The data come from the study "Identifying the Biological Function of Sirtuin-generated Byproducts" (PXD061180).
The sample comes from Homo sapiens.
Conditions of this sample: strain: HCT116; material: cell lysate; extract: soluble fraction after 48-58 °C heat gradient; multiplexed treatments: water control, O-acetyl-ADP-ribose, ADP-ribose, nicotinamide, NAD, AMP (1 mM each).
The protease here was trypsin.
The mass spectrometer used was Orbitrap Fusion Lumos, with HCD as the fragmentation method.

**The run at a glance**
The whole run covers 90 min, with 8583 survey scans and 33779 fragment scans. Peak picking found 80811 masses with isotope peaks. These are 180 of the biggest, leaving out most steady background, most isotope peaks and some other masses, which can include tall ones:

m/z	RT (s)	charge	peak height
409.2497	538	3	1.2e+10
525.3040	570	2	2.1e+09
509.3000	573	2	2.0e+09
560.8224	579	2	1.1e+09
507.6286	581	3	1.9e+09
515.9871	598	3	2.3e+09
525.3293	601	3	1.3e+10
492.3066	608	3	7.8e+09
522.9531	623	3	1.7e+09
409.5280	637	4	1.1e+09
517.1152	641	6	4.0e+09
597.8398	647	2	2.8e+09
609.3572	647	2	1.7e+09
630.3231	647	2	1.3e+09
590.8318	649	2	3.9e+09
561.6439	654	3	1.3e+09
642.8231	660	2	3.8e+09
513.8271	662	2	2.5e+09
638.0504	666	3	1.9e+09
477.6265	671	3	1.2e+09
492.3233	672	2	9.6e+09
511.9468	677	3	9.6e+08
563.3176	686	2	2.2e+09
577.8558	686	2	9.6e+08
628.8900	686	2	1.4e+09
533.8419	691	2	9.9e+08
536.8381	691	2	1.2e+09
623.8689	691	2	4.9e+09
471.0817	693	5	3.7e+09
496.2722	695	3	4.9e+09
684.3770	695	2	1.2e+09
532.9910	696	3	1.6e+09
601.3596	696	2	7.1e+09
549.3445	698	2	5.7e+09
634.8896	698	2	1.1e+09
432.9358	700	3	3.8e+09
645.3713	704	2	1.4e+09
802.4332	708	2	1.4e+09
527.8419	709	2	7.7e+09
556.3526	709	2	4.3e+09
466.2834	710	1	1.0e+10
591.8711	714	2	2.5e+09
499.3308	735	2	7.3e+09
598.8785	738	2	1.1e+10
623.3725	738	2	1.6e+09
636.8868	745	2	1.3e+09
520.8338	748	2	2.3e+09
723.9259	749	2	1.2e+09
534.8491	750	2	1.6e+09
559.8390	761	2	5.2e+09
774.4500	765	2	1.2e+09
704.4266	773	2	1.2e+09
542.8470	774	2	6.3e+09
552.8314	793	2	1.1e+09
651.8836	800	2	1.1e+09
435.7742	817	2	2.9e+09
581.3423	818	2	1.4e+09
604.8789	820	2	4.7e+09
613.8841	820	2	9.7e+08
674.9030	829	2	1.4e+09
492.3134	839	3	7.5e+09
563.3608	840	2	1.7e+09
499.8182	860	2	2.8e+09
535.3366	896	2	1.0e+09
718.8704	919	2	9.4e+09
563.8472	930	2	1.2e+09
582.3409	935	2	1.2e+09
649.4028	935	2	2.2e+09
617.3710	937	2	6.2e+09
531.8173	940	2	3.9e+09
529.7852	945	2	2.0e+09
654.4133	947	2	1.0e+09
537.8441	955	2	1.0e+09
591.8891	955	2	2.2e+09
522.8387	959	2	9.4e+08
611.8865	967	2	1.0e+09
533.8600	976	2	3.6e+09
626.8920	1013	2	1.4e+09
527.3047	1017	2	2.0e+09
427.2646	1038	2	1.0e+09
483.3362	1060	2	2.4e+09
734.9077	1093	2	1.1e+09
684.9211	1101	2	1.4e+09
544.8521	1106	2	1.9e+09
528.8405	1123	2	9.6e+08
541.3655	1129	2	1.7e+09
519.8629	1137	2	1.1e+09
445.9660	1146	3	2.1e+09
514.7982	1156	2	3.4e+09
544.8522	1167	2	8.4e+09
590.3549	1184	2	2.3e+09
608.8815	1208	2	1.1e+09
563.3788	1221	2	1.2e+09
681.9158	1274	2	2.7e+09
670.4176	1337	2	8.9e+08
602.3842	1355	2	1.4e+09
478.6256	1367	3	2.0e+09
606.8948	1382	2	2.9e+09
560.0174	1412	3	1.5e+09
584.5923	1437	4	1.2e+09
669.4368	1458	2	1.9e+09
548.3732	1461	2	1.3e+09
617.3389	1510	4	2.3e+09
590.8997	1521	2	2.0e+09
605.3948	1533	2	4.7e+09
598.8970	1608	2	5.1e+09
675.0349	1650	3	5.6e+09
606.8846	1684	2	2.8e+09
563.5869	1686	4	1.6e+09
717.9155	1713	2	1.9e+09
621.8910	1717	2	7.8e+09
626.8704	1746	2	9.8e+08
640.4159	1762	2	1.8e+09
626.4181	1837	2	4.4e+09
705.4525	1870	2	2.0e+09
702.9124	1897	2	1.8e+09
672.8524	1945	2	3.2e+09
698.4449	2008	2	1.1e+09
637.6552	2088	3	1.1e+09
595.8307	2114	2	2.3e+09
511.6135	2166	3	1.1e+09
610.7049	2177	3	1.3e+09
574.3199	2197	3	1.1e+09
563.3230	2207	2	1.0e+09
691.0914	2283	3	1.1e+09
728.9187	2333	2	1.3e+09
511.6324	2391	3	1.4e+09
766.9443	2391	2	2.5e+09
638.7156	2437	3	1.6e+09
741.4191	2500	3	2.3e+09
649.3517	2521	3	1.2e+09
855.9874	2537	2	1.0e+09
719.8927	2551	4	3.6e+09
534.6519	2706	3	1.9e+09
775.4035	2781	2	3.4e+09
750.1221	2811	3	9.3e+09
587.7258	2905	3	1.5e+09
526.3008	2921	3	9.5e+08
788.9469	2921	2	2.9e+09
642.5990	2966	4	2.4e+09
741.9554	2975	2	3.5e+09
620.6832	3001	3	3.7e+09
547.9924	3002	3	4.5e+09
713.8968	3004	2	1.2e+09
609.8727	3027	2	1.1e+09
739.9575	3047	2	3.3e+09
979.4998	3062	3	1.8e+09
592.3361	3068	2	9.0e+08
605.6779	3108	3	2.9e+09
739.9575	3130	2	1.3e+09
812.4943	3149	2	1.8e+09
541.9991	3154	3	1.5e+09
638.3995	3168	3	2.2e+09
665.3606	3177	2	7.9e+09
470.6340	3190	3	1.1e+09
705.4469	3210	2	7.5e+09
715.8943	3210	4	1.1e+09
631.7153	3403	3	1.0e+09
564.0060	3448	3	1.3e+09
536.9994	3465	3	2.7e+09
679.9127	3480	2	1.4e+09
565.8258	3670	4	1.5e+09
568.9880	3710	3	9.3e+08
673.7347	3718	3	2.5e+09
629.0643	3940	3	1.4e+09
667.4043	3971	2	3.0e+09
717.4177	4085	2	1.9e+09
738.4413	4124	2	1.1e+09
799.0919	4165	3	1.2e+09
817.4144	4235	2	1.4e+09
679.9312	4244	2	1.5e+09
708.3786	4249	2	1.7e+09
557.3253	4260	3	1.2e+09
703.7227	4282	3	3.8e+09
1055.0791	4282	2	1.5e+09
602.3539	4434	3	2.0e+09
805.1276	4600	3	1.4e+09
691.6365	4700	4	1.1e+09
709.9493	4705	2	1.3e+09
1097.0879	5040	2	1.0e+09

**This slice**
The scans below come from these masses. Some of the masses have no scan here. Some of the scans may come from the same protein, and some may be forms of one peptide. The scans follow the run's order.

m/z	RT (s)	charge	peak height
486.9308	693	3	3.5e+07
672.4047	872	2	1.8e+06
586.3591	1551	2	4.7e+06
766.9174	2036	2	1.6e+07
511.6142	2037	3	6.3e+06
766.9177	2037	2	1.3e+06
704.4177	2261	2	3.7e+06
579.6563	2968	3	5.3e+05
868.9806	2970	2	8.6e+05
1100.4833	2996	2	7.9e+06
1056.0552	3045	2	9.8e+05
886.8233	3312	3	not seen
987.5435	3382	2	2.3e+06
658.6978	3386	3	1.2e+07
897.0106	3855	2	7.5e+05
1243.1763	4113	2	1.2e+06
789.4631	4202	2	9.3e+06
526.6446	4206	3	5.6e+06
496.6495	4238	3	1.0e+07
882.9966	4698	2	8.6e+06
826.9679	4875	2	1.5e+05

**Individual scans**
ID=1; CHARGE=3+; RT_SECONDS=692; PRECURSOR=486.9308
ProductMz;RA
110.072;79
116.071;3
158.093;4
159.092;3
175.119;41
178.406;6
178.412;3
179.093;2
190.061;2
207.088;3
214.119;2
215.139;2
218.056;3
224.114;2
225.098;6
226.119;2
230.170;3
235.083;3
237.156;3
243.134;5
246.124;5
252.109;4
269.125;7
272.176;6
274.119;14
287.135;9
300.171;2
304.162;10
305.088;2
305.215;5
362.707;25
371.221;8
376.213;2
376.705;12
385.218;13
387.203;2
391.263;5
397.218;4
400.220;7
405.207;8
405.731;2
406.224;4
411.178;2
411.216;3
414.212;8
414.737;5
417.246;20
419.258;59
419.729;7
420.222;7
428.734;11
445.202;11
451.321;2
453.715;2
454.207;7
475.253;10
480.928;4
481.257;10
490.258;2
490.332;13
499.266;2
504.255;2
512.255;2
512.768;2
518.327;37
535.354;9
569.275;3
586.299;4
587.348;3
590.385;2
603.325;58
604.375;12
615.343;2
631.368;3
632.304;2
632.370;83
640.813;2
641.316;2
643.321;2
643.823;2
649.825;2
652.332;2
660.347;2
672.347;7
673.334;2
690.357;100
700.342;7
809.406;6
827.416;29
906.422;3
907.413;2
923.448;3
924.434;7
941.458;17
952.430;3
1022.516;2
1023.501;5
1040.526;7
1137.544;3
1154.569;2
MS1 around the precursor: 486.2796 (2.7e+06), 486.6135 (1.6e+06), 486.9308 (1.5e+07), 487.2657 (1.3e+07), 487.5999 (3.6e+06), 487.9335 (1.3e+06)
Sequence: (+304.21)-NVNHSWIER
Posterior probability: 99%
Protein: La-related protein 7 (LARP7, Q4G0J3)
Annotation: immonium H at 110.072; y1-NH3 at 158.093; immonium W at 159.092; y1 at 175.119; internal HS-H2O at 207.088; internal VN at 214.119; internal IE-CO at 215.139; internal NH-CO at 224.114; internal HS at 225.098; internal IE at 243.134; internal SW-CO at 246.124; internal NH at 252.109; internal WI-CO at 272.176; internal SW at 274.119; y2-NH3 at 287.135; internal WI at 300.171; y2 at 304.162; whole tag at 305.215; b4-H2O++ at 376.213; b4-NH3++ at 376.705; b4++ at 385.218; internal SWI at 387.203; a1 at 391.263; y3-NH3 at 400.220; y6-H2O++ at 405.207; internal HSW at 411.178; y6++ at 414.212; y3 at 417.246; b1 at 419.258; b5-H2O++ at 419.729; b5-NH3++ at 420.222; b5++ at 428.734; precursor-H2O+++ at 480.928; precursor-NH3+++ at 481.257; a2 at 490.332; y8-NH3++ at 512.255; b6-H2O++ at 512.768; b2 at 518.327; y4-NH3 at 586.299; y4 at 603.325; a3 at 604.375; b3-NH3 at 615.343; b3 at 632.370; y5-H2O at 672.347; y5-NH3 at 673.334; y5 at 690.357; y6-H2O at 809.406; y6 at 827.416; y7-H2O at 923.448; y7-NH3 at 924.434; y7 at 941.458; y8-H2O at 1022.516; y8-NH3 at 1023.501; y8 at 1040.526

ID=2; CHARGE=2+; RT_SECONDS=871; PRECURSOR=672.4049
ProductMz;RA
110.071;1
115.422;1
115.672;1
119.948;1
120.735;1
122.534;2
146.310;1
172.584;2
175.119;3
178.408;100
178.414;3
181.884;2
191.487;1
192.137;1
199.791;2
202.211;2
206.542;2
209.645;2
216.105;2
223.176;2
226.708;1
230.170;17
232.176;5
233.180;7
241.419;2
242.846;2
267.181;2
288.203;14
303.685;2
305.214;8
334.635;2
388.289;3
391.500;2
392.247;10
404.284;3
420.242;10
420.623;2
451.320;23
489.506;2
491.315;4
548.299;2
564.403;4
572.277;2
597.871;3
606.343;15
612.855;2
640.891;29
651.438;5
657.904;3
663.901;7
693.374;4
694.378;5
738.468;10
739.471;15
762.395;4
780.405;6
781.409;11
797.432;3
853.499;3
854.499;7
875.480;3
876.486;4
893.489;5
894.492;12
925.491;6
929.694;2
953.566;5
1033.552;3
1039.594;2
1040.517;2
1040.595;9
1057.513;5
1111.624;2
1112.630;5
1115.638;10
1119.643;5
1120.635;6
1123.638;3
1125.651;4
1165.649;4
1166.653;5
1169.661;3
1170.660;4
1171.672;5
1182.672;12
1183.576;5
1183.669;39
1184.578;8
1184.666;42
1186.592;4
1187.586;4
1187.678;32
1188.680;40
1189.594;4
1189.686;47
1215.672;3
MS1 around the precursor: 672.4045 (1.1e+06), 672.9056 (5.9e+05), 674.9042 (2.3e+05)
Sequence: (+304.21)-SVDSSIK(+304.21)
Posterior probability: 45%
Lower-ranked matches: (+304.21)-SVDSSLK(+304.21), 45%
Leucine and isoleucine cannot be told apart here.
Protein: Arf-GAP with Rho-GAP domain, ANK repeat and PH domain-containing protein 2 (ARAP2, Q8WZ64) (or a close relative)
Annotation (first sequence): whole tag at 305.214; b1 at 392.247; y1 at 451.320; b2 at 491.315; y2 at 564.403; b3 at 606.343; y3 at 651.438; b4 at 693.374; y4 at 738.468; b5-H2O at 762.395; b5 at 780.405; y5 at 853.499; b6-H2O at 875.480; b6 at 893.489

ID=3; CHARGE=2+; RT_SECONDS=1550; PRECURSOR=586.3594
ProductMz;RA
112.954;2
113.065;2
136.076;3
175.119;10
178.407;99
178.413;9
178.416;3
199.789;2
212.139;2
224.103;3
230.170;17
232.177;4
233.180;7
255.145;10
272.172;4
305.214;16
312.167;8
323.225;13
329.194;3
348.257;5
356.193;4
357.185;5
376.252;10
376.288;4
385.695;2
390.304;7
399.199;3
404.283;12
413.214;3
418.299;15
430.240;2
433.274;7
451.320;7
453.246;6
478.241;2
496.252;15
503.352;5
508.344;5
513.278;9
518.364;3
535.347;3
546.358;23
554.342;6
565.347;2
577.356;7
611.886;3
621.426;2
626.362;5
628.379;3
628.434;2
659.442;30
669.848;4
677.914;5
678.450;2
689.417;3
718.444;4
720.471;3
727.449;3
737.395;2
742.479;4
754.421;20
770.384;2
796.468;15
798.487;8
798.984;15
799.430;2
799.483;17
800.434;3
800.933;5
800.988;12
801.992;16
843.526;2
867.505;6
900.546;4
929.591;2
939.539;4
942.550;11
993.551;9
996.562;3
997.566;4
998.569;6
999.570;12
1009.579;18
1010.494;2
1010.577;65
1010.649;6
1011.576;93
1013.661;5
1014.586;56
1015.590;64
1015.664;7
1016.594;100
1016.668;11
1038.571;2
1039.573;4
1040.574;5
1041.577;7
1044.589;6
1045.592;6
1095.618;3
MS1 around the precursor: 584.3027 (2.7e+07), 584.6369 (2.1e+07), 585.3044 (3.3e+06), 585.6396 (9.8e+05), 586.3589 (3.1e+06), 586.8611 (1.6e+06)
Sequence: (+304.21)-AGLLPSGPR
Posterior probability: 99%
Protein: NADPH:adrenodoxin oxidoreductase, mitochondrial (FDXR, P22570)
Annotation: y1 at 175.119; y2-NH3 at 255.145; y2 at 272.172; whole tag at 305.214; y3-NH3 at 312.167; y3 at 329.194; a1 at 348.257; b1 at 376.252; y4-NH3 at 399.199; b2 at 433.274; y5-NH3 at 496.252; y5 at 513.278; a3 at 518.364; b3 at 546.358; precursor-H2O++ at 577.356; y6 at 626.362; b4 at 659.442; y8 at 796.468; b6 at 843.526; b7 at 900.546

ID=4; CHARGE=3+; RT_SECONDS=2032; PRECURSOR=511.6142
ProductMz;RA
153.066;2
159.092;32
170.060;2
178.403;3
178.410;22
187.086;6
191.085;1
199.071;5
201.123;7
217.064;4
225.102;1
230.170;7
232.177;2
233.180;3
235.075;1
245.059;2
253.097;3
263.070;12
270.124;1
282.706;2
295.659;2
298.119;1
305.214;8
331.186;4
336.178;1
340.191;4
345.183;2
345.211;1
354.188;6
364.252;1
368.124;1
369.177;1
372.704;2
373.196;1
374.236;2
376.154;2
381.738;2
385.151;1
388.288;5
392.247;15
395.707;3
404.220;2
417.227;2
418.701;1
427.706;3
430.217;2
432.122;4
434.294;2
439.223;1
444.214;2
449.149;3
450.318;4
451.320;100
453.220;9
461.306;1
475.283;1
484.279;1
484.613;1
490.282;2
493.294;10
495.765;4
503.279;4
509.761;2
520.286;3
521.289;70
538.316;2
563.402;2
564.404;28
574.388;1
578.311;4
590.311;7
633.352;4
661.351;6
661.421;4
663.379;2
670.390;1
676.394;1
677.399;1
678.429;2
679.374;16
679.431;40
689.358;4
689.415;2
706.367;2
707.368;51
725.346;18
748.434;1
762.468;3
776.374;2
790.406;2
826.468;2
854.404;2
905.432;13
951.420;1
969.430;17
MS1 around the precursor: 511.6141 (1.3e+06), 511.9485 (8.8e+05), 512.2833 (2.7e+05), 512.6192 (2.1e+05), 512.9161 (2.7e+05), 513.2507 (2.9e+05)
Sequence: (+304.21)-SEWM(+15.99)DLK(+304.21)
Posterior probability: 99%
Protein: La-related protein 7 (LARP7, Q4G0J3)
Annotation: immonium W at 159.092; internal M(+15.99)D-CO at 235.075; internal M(+15.99)D at 263.070; y2++ at 282.706; whole tag at 305.214; a1 at 364.252; internal M(+15.99)DL at 376.154; b1 at 392.247; y1-NH3 at 434.294; internal WM(+15.99)D at 449.149; y1 at 451.320; precursor-CH4SO+++ at 490.282; a2 at 493.294; b2-H2O at 503.279; b2 at 521.289; y2 at 564.404; y3-H2O at 661.421; a3 at 679.374; y3 at 679.431; b3-H2O at 689.358; b3 at 707.368; y4-CH4SO at 762.468; b4-CH4SO at 790.406; y4 at 826.468; b4 at 854.404; b5-CH4SO at 905.432; b5-H2O at 951.420; b5 at 969.430

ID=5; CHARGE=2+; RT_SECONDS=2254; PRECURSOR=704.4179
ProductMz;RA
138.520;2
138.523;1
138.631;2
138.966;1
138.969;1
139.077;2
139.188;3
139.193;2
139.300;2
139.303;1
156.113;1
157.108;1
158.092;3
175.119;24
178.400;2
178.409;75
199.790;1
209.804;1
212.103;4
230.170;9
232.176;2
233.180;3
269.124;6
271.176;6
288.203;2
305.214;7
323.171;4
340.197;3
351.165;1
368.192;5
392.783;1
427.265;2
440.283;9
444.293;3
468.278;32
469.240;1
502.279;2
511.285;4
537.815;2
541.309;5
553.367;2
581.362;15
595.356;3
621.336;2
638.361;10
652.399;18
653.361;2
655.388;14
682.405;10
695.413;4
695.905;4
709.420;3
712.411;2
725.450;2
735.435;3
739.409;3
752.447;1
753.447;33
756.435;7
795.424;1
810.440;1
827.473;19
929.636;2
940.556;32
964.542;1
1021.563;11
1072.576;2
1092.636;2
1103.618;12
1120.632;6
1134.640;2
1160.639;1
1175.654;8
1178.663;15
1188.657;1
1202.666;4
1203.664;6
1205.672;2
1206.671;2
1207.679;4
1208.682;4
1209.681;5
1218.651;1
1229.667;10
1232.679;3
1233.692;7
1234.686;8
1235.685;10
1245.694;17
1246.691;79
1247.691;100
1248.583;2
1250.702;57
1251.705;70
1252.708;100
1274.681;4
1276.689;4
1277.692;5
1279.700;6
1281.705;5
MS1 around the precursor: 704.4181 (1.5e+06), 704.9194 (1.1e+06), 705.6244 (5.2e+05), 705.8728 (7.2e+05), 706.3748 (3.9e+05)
Sequence: (+304.21)-YIATPNGVLR
Posterior probability: 99%
Protein: VWFA and cache domain-containing protein 1 (CACHD1, Q5VU97)
Annotation: y1-H2O at 157.108; y1-NH3 at 158.092; y1 at 175.119; internal PNG at 269.124; y2-NH3 at 271.176; y2 at 288.203; whole tag at 305.214; internal PNGV at 368.192; y4-NH3 at 427.265; a1 at 440.283; y4 at 444.293; b1 at 468.278; y5-NH3 at 541.309; a2 at 553.367; b2 at 581.362; y6-NH3 at 638.361; b3 at 652.399; y6 at 655.388; precursor-H2O++ at 695.413; precursor-NH3++ at 695.905; a4 at 725.450; b4-H2O at 735.435; y7-NH3 at 739.409; b4 at 753.447; y7 at 756.435; y8-NH3 at 810.440; y8 at 827.473; y9 at 940.556; b6 at 964.542; b7 at 1021.563; a8 at 1092.636; b8 at 1120.632

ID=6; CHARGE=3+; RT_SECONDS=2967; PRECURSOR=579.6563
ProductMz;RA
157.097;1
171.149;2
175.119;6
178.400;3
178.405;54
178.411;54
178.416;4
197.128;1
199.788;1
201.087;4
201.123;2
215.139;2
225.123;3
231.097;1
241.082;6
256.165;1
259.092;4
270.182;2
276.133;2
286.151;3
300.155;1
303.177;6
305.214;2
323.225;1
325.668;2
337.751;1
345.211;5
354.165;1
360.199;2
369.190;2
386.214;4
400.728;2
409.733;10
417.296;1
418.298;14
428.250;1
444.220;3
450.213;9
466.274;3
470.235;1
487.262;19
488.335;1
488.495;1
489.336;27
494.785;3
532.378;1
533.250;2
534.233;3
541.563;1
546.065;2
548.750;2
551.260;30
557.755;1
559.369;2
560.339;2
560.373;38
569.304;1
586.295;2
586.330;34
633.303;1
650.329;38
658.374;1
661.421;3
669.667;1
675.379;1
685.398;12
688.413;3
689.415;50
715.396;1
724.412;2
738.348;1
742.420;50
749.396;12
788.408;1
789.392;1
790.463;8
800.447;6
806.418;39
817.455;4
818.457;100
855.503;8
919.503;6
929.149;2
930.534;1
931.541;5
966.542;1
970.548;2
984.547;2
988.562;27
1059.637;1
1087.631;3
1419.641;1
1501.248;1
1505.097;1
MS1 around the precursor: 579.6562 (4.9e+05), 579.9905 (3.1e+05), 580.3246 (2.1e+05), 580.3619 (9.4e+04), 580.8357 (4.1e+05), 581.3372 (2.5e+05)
Sequence: (+304.21)-LAAEELGVVTM(+15.99)QR
Posterior probability: 99%
Protein: VWFA and cache domain-containing protein 1 (CACHD1, Q5VU97)
Annotation: internal GV at 157.097; y1 at 175.119; internal AE at 201.087; internal VT at 201.123; internal EE-CO at 231.097; internal EE-H2O at 241.082; internal GVV at 256.165; internal EE at 259.092; internal LGV at 270.182; y4++ at 276.133; y2-NH3 at 286.151; internal ELG at 300.155; y2 at 303.177; whole tag at 305.214; y5++ at 325.668; y3-CH4SO at 386.214; b1 at 418.298; y3 at 450.213; y4-CH4SO at 487.262; b2 at 489.336; a3 at 532.378; y4-H2O at 533.250; y4-NH3 at 534.233; y4 at 551.260; b3 at 560.373; y5-CH4SO at 586.330; y5-NH3 at 633.303; y5 at 650.329; a4 at 661.421; y6-CH4SO at 685.398; b4 at 689.415; y7-CH4SO at 742.420; y6 at 749.396; y7-H2O at 788.408; y7-NH3 at 789.392; a5 at 790.463; b5-H2O at 800.447; y7 at 806.418; b5 at 818.457; y8-CH4SO at 855.503; y8 at 919.503; b6 at 931.541; b7-H2O at 970.548; y9-CH4SO at 984.547; b7 at 988.562; a8 at 1059.637; b8 at 1087.631

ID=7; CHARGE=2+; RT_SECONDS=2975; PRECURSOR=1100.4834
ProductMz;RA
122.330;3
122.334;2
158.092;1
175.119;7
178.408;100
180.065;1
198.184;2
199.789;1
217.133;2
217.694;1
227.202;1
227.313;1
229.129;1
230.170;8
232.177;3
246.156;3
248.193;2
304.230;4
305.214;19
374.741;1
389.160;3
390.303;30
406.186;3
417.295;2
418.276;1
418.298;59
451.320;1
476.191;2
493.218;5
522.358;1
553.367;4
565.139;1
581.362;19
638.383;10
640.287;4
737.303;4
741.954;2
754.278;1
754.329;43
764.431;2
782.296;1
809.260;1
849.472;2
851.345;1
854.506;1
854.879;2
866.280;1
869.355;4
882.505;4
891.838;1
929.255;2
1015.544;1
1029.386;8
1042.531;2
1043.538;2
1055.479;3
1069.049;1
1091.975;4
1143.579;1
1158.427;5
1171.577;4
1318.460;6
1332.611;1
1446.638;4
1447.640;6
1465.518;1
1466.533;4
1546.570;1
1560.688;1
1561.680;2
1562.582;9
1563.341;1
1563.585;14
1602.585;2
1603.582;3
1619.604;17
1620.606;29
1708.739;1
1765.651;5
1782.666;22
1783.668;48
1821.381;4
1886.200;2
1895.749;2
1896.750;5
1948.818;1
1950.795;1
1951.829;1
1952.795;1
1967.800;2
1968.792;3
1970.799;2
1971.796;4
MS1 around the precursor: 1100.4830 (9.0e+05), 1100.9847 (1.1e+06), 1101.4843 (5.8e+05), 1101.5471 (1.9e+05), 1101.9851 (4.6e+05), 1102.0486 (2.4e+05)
Sequence: (+304.21)-IYGPFC(+57.02)EC(+57.02)DNFSC(+57.02)AR
Posterior probability: 99%
Protein: Integrin beta-5 (ITGB5, P18084)
Annotation: y1-NH3 at 158.092; y1 at 175.119; y2-NH3 at 229.129; y2 at 246.156; whole tag at 305.214; y3-NH3 at 389.160; a1 at 390.303; y3 at 406.186; b1 at 418.298; y4-NH3 at 476.191; y4 at 493.218; a2 at 553.367; internal C(+57.02)EC(+57.02)D at 565.139; b2 at 581.362; b3 at 638.383; y5 at 640.287; y6-NH3 at 737.303; y6 at 754.329; internal PFC(+57.02)EC(+57.02)D at 809.260; y7-H2O at 851.345; a5 at 854.506; y7 at 869.355; b5 at 882.505; y14++ at 891.838; y8 at 1029.386; b6 at 1042.531; precursor-NH3++ at 1091.975; a7 at 1143.579; y9 at 1158.427; b7 at 1171.577; y10 at 1318.460; b9 at 1446.638; b9 13C at 1447.640; y11 at 1465.518; b10 at 1560.688; b10 13C at 1561.680; y12 at 1562.582; y12 13C at 1563.585; y13-NH3 at 1602.585; y13-NH3 13C at 1603.582; y13 at 1619.604; y13 13C at 1620.606; y14-NH3 at 1765.651; y14 at 1782.666

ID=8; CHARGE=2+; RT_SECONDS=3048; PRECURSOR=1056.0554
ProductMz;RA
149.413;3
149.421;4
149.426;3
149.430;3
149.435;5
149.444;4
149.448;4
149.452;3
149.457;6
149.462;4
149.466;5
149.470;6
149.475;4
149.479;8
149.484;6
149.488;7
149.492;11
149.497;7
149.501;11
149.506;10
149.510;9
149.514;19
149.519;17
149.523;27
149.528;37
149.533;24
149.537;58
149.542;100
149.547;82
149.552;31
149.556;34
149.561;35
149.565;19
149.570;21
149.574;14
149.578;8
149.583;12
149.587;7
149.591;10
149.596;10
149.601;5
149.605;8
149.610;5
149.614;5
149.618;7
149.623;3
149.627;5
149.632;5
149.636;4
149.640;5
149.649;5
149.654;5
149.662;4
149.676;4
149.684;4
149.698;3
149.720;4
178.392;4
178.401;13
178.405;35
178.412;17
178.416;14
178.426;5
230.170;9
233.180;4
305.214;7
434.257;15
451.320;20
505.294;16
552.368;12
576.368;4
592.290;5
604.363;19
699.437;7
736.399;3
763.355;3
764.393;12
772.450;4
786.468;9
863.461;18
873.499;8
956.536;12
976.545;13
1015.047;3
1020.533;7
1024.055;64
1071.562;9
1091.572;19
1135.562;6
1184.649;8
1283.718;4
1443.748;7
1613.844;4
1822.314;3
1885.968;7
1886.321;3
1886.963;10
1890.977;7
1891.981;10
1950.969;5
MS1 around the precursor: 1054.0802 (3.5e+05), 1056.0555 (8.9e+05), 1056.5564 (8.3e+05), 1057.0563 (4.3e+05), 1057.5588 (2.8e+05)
Sequence: (+304.21)-EAVC(+57.02)VIDM(+15.99)SSFTK(+304.21)
Posterior probability: 90%
Protein: Pyruvate dehydrogenase phosphatase regulatory subunit, mitochondrial (PDPR, Q8NCN5)
Annotation: whole tag at 305.214; b1 at 434.257; y1 at 451.320; b2 at 505.294; y2 at 552.368; a3 at 576.368; b3 at 604.363; y3 at 699.437; a4 at 736.399; b4 at 764.393; y4 at 786.468; b5 at 863.461; y5 at 873.499; y6-CH4SO at 956.536; b6 at 976.545; y6 at 1020.533; precursor-CH4SO++ at 1024.055; y7-CH4SO at 1071.562; b7 at 1091.572; y7 at 1135.562; y8-CH4SO at 1184.649; y9-CH4SO at 1283.718; y10-CH4SO at 1443.748; y12-CH4SO at 1613.844

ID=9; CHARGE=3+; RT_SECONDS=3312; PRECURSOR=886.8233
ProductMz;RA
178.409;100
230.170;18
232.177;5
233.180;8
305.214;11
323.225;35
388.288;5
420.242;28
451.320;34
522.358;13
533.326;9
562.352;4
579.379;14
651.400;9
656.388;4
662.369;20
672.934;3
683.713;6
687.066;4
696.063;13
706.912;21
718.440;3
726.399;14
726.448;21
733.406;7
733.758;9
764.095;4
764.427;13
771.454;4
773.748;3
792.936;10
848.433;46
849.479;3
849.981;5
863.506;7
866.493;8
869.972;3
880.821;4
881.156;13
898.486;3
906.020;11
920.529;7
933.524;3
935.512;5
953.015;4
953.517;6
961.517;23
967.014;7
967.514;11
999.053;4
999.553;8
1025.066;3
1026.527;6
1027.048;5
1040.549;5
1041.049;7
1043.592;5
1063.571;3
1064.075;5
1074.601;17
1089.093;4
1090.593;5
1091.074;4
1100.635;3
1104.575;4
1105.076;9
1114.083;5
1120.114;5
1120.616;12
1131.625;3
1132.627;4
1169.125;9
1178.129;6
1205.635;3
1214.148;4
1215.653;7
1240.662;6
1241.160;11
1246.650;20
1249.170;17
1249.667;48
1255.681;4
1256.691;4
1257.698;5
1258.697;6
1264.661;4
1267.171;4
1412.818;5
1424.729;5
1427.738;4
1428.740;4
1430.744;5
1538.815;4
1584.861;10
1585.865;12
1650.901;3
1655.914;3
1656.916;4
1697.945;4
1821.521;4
Sequence: unassigned

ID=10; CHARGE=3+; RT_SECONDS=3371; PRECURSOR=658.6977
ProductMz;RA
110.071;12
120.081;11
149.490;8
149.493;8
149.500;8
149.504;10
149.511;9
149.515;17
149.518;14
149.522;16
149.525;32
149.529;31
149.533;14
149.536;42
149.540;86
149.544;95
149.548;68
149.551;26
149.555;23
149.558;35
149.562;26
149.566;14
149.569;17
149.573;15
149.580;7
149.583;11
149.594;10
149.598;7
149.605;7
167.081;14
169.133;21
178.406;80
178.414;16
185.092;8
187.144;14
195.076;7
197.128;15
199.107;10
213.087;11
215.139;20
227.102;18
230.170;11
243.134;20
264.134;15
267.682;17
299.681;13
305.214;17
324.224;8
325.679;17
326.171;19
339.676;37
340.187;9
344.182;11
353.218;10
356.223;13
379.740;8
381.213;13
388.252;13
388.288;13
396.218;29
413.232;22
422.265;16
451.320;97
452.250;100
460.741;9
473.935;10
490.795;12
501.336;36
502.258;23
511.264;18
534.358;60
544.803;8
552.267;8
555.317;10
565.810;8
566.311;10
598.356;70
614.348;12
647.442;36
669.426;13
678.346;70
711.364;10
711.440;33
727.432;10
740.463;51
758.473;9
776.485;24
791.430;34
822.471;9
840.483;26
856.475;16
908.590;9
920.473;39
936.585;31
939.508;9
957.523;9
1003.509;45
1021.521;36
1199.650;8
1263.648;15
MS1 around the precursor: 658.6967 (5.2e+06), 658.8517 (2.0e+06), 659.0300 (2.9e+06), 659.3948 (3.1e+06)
Sequence: (+304.21)-M(+15.99)PELETLEIM(+15.99)K(+304.21)
Posterior probability: 99%
Protein: Pyruvate dehydrogenase phosphatase regulatory subunit, mitochondrial (PDPR, Q8NCN5)
Annotation: y2-CH4SO++ at 267.682; y2++ at 299.681; whole tag at 305.214; y3-CH4SO++ at 324.224; internal LET-H2O at 326.171; internal PEL at 340.187; internal LET at 344.182; y3++ at 356.223; y1 at 451.320; b1 at 452.250; y2-CH4SO at 534.358; y2 at 598.356; b3-CH4SO at 614.348; y3-CH4SO at 647.442; b3 at 678.346; y3 at 711.440; b4-CH4SO at 727.432; y4-CH4SO at 776.485; b4 at 791.430; y4-H2O at 822.471; y4 at 840.483; b5-CH4SO at 856.475; b5 at 920.473; b6-CH4SO at 957.523; b6-H2O at 1003.509; b6 at 1021.521; b8-CH4SO at 1199.650; b8 at 1263.648

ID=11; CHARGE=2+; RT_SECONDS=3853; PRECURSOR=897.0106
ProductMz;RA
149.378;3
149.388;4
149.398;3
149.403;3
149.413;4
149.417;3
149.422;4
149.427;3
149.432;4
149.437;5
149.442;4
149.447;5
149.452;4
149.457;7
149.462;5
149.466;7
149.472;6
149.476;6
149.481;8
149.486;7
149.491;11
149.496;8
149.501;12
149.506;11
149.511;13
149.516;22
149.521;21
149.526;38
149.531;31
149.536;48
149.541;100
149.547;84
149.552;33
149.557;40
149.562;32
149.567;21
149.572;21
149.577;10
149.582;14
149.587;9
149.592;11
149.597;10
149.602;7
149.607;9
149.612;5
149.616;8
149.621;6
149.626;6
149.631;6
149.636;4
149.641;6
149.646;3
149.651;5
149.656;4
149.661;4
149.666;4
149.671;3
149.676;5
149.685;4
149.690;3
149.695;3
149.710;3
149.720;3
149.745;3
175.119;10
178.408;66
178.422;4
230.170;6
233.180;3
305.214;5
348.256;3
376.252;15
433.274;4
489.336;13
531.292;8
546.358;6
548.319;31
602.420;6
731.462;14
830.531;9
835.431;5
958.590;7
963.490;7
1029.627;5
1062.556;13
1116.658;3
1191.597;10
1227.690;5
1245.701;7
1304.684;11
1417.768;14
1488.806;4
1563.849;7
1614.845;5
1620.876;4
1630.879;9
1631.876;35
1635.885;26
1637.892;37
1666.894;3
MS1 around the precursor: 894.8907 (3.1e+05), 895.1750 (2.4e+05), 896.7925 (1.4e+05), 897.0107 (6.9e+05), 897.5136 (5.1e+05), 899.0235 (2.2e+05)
Sequence: (+304.21)-ALLEVQASEPYLR
Posterior probability: 99%
Protein: Chondroitin sulfate proteoglycan 4 (CSPG4, Q6UVK1)
Annotation: y1 at 175.119; whole tag at 305.214; a1 at 348.256; b1 at 376.252; b2 at 489.336; y4-NH3 at 531.292; y4 at 548.319; b3 at 602.420; b4 at 731.462; b5 at 830.531; y7 at 835.431; b6 at 958.590; y8 at 963.490; b7 at 1029.627; y9 at 1062.556; b8 at 1116.658; y10 at 1191.597; b9-H2O at 1227.690; b9 at 1245.701; y11 at 1304.684; y12 at 1417.768

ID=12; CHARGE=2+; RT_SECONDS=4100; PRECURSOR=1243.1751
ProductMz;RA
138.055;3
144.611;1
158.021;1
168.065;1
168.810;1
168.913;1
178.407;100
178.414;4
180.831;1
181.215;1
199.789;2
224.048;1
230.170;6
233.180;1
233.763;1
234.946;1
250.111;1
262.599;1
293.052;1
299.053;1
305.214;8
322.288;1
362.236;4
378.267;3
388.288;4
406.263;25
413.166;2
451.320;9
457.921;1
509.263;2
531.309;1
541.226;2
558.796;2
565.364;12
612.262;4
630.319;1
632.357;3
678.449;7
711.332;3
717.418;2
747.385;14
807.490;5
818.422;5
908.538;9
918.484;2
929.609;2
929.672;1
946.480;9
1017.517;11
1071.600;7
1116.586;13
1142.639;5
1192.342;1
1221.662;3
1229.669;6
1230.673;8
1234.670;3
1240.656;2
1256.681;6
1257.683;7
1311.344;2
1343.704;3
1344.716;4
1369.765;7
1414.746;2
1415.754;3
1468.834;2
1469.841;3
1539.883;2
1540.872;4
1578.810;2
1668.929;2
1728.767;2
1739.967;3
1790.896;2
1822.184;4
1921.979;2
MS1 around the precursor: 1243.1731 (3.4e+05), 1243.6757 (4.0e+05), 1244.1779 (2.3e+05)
Sequence: (+304.21)-TPEDAQAVINAYTEINK(+304.21)
Posterior probability: 99%
Protein: La-related protein 7 (LARP7, Q4G0J3)
Annotation: whole tag at 305.214; a1 at 378.267; b1 at 406.263; internal PEDA at 413.166; y1 at 451.320; internal PEDAQ at 541.226; y2 at 565.364; internal PEDAQA at 612.262; b3 at 632.357; y3 at 678.449; b4 at 747.385; y4 at 807.490; b5 at 818.422; y5 at 908.538; a6 at 918.484; b6 at 946.480; b7 at 1017.517; y6 at 1071.600; b8 at 1116.586; y7 at 1142.639; b9 at 1229.669; b9 13C at 1230.673; precursor-NH3++ at 1234.670; y8 at 1256.681; y8 13C at 1257.683; b10 at 1343.704; b10 13C at 1344.716; y9 at 1369.765; b11 at 1414.746; b11 13C at 1415.754; y10 at 1468.834; y10 13C at 1469.841; y11 at 1539.883

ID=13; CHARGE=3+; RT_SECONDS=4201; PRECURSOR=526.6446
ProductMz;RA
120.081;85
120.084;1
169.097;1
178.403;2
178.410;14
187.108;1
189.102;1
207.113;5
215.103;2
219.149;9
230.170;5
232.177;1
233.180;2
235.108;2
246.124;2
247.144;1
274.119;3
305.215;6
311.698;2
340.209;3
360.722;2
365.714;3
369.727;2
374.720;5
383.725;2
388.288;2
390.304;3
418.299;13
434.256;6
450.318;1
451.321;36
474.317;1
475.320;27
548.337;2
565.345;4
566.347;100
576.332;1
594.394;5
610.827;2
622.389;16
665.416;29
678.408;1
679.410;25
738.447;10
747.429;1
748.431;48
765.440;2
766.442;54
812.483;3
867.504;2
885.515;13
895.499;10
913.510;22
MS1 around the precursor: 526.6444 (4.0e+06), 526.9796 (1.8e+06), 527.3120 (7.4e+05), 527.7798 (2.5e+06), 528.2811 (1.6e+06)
Sequence: (+304.21)-LGFGSFVDK(+304.21)
Posterior probability: 85%
Lower-ranked matches: (+304.21)-IGFGSFVDK(+304.21), 10%
Leucine and isoleucine cannot be told apart here.
Protein: Integrin beta-5 (ITGB5, P18084) (or a close relative)
Annotation (first sequence): immonium F at 120.081; internal VD-CO at 187.108; internal SF-CO at 207.113; internal VD at 215.103; internal FV-CO at 219.149; internal SF at 235.108; internal FV at 247.144; whole tag at 305.215; a1 at 390.304; b1 at 418.299; y1 at 451.321; b2 at 475.320; y2-H2O at 548.337; y2 at 566.347; a3 at 594.394; b3 at 622.389; y3 at 665.416; b4 at 679.410; a5 at 738.447; b5-H2O at 748.431; b5 at 766.442; y4 at 812.483; a6 at 885.515; b6-H2O at 895.499; b6 at 913.510

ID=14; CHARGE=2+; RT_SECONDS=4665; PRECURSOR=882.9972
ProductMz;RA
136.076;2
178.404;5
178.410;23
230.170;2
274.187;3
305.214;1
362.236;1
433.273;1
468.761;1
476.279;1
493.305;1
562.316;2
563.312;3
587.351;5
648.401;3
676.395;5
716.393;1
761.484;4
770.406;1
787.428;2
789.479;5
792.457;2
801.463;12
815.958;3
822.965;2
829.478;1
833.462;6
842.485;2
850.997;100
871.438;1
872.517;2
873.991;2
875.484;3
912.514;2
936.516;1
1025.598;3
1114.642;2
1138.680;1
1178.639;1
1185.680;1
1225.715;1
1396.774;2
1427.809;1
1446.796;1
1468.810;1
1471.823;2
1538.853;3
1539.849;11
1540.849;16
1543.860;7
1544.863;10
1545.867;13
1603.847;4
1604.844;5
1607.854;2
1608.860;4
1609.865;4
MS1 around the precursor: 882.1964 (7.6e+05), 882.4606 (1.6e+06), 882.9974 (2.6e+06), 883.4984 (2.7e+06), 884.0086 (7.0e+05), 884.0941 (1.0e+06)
Sequence: (+304.21)-GNSIIM(+15.99)LEALERV
Posterior probability: 90%
Protein: Putative small nuclear ribonucleoprotein G-like protein 15 (SNRPGP15, A8MWD9) (or a close relative)
Annotation: y2 at 274.187; whole tag at 305.214; b1 at 362.236; b2 at 476.279; b3 at 563.312; y5 at 587.351; a4 at 648.401; b4 at 676.395; y6 at 716.393; a5 at 761.484; b5 at 789.479; y7 at 829.478; precursor-CH4SO++ at 850.997; b6-CH4SO at 872.517; precursor-H2O++ at 873.991; y8-CH4SO at 912.514; b6 at 936.516; y9-CH4SO at 1025.598; b8-CH4SO at 1114.642; y10-CH4SO at 1138.680; b8 at 1178.639; b9-CH4SO at 1185.680; y11-CH4SO at 1225.715; b11-CH4SO at 1427.809

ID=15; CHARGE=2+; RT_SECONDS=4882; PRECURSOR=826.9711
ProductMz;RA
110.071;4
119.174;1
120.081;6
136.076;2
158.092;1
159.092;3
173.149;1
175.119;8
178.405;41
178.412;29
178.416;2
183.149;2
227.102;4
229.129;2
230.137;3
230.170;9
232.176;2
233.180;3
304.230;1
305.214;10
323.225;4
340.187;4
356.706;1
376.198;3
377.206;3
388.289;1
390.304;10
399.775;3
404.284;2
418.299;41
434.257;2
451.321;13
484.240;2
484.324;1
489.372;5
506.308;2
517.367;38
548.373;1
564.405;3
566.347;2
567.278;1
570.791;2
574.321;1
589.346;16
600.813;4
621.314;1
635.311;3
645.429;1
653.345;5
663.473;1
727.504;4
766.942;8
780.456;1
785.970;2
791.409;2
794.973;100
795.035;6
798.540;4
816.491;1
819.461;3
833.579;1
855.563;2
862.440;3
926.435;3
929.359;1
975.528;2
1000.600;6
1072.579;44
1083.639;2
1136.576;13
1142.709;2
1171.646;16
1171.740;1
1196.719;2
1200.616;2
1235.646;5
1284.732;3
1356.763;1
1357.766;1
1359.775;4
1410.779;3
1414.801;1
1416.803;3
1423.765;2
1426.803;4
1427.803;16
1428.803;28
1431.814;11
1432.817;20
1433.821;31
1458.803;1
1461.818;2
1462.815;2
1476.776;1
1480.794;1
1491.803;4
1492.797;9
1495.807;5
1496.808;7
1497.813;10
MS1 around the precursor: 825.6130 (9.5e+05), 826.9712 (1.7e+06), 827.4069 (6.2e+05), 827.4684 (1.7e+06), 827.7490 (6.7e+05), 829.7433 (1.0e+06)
Sequence: (+304.21)-LVPLASDM(+15.99)IFAR
Posterior probability: 99%
Protein: Engulfment and cell motility protein 3 (ELMO3, Q96BJ8)
Annotation: immonium F at 120.081; y1-NH3 at 158.092; y1 at 175.119; y2-NH3 at 229.129; whole tag at 305.214; y3-NH3 at 376.198; a1 at 390.304; b1 at 418.299; internal PLASD at 484.240; a2 at 489.372; y4 at 506.308; b2 at 517.367; y5-CH4SO at 589.346; y5 at 653.345; b4 at 727.504; y7-CH4SO at 791.409; precursor-CH4SO++ at 794.973; b5 at 798.540; y8-CH4SO at 862.440; y8 at 926.435; y9-CH4SO at 975.528; b7 at 1000.600; y10-CH4SO at 1072.579; b8-CH4SO at 1083.639; y10 at 1136.576; y11-CH4SO at 1171.646; b9-CH4SO at 1196.719; y11 at 1235.646

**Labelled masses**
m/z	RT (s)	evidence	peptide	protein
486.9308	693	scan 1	(+304.21)-NVNHSWIER	LARP7
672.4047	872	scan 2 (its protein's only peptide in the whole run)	(+304.21)-SVDSSIK(+304.21) (I or L uncertain)	ARAP2 (or a close relative) (rests on one peptide)
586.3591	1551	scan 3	(+304.21)-AGLLPSGPR	FDXR
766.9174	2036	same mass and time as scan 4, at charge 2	(+304.21)-SEWM(+15.99)DLK(+304.21)	LARP7
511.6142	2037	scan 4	(+304.21)-SEWM(+15.99)DLK(+304.21)	LARP7
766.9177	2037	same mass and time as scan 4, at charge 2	(+304.21)-SEWM(+15.99)DLK(+304.21)	LARP7
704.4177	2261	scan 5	(+304.21)-YIATPNGVLR	CACHD1
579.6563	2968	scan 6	(+304.21)-LAAEELGVVTM(+15.99)QR	CACHD1
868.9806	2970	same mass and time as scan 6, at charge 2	(+304.21)-LAAEELGVVTM(+15.99)QR	CACHD1
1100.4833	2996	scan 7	(+304.21)-IYGPFC(+57.02)EC(+57.02)DNFSC(+57.02)AR	ITGB5
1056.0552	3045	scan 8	(+304.21)-EAVC(+57.02)VIDM(+15.99)SSFTK(+304.21)	PDPR
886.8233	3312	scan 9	unknown	-
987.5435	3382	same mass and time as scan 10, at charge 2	(+304.21)-M(+15.99)PELETLEIM(+15.99)K(+304.21)	PDPR
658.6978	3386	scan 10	(+304.21)-M(+15.99)PELETLEIM(+15.99)K(+304.21)	PDPR
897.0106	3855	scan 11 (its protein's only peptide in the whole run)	(+304.21)-ALLEVQASEPYLR	CSPG4 (rests on one peptide)
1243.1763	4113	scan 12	(+304.21)-TPEDAQAVINAYTEINK(+304.21)	LARP7
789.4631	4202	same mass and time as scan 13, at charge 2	(+304.21)-LGFGSFVDK(+304.21)	ITGB5 (or a close relative)
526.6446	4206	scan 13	(+304.21)-LGFGSFVDK(+304.21)	ITGB5 (or a close relative)
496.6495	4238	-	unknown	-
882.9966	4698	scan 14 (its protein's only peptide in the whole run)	(+304.21)-GNSIIM(+15.99)LEALERV	SNRPGP15 (or a close relative) (rests on one peptide)
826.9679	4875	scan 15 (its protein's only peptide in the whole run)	(+304.21)-LVPLASDM(+15.99)IFAR	ELMO3 (rests on one peptide)

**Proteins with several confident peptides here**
- Scans 1, 4 and 12: 3 peptides of La-related protein 7 (LARP7, Q4G0J3). These scans cover residues 135-143, 382-388 and 499-515 of its 582 residues.
- Scans 5 and 6: 2 peptides of VWFA and cache domain-containing protein 1 (CACHD1, Q5VU97). These scans cover residues 55-67 and 732-741 of its 1274 residues.
- Scans 7 and 13: 2 peptides of Integrin beta-5 (ITGB5, P18084). These scans cover residues 177-185 and 543-557 of its 799 residues. 1 of the peptides could also come from a close relative.
- Scans 8 and 10: 2 peptides of Pyruvate dehydrogenase phosphatase regulatory subunit, mitochondrial (PDPR, Q8NCN5). These scans cover residues 343-353 and 519-531 of its 879 residues.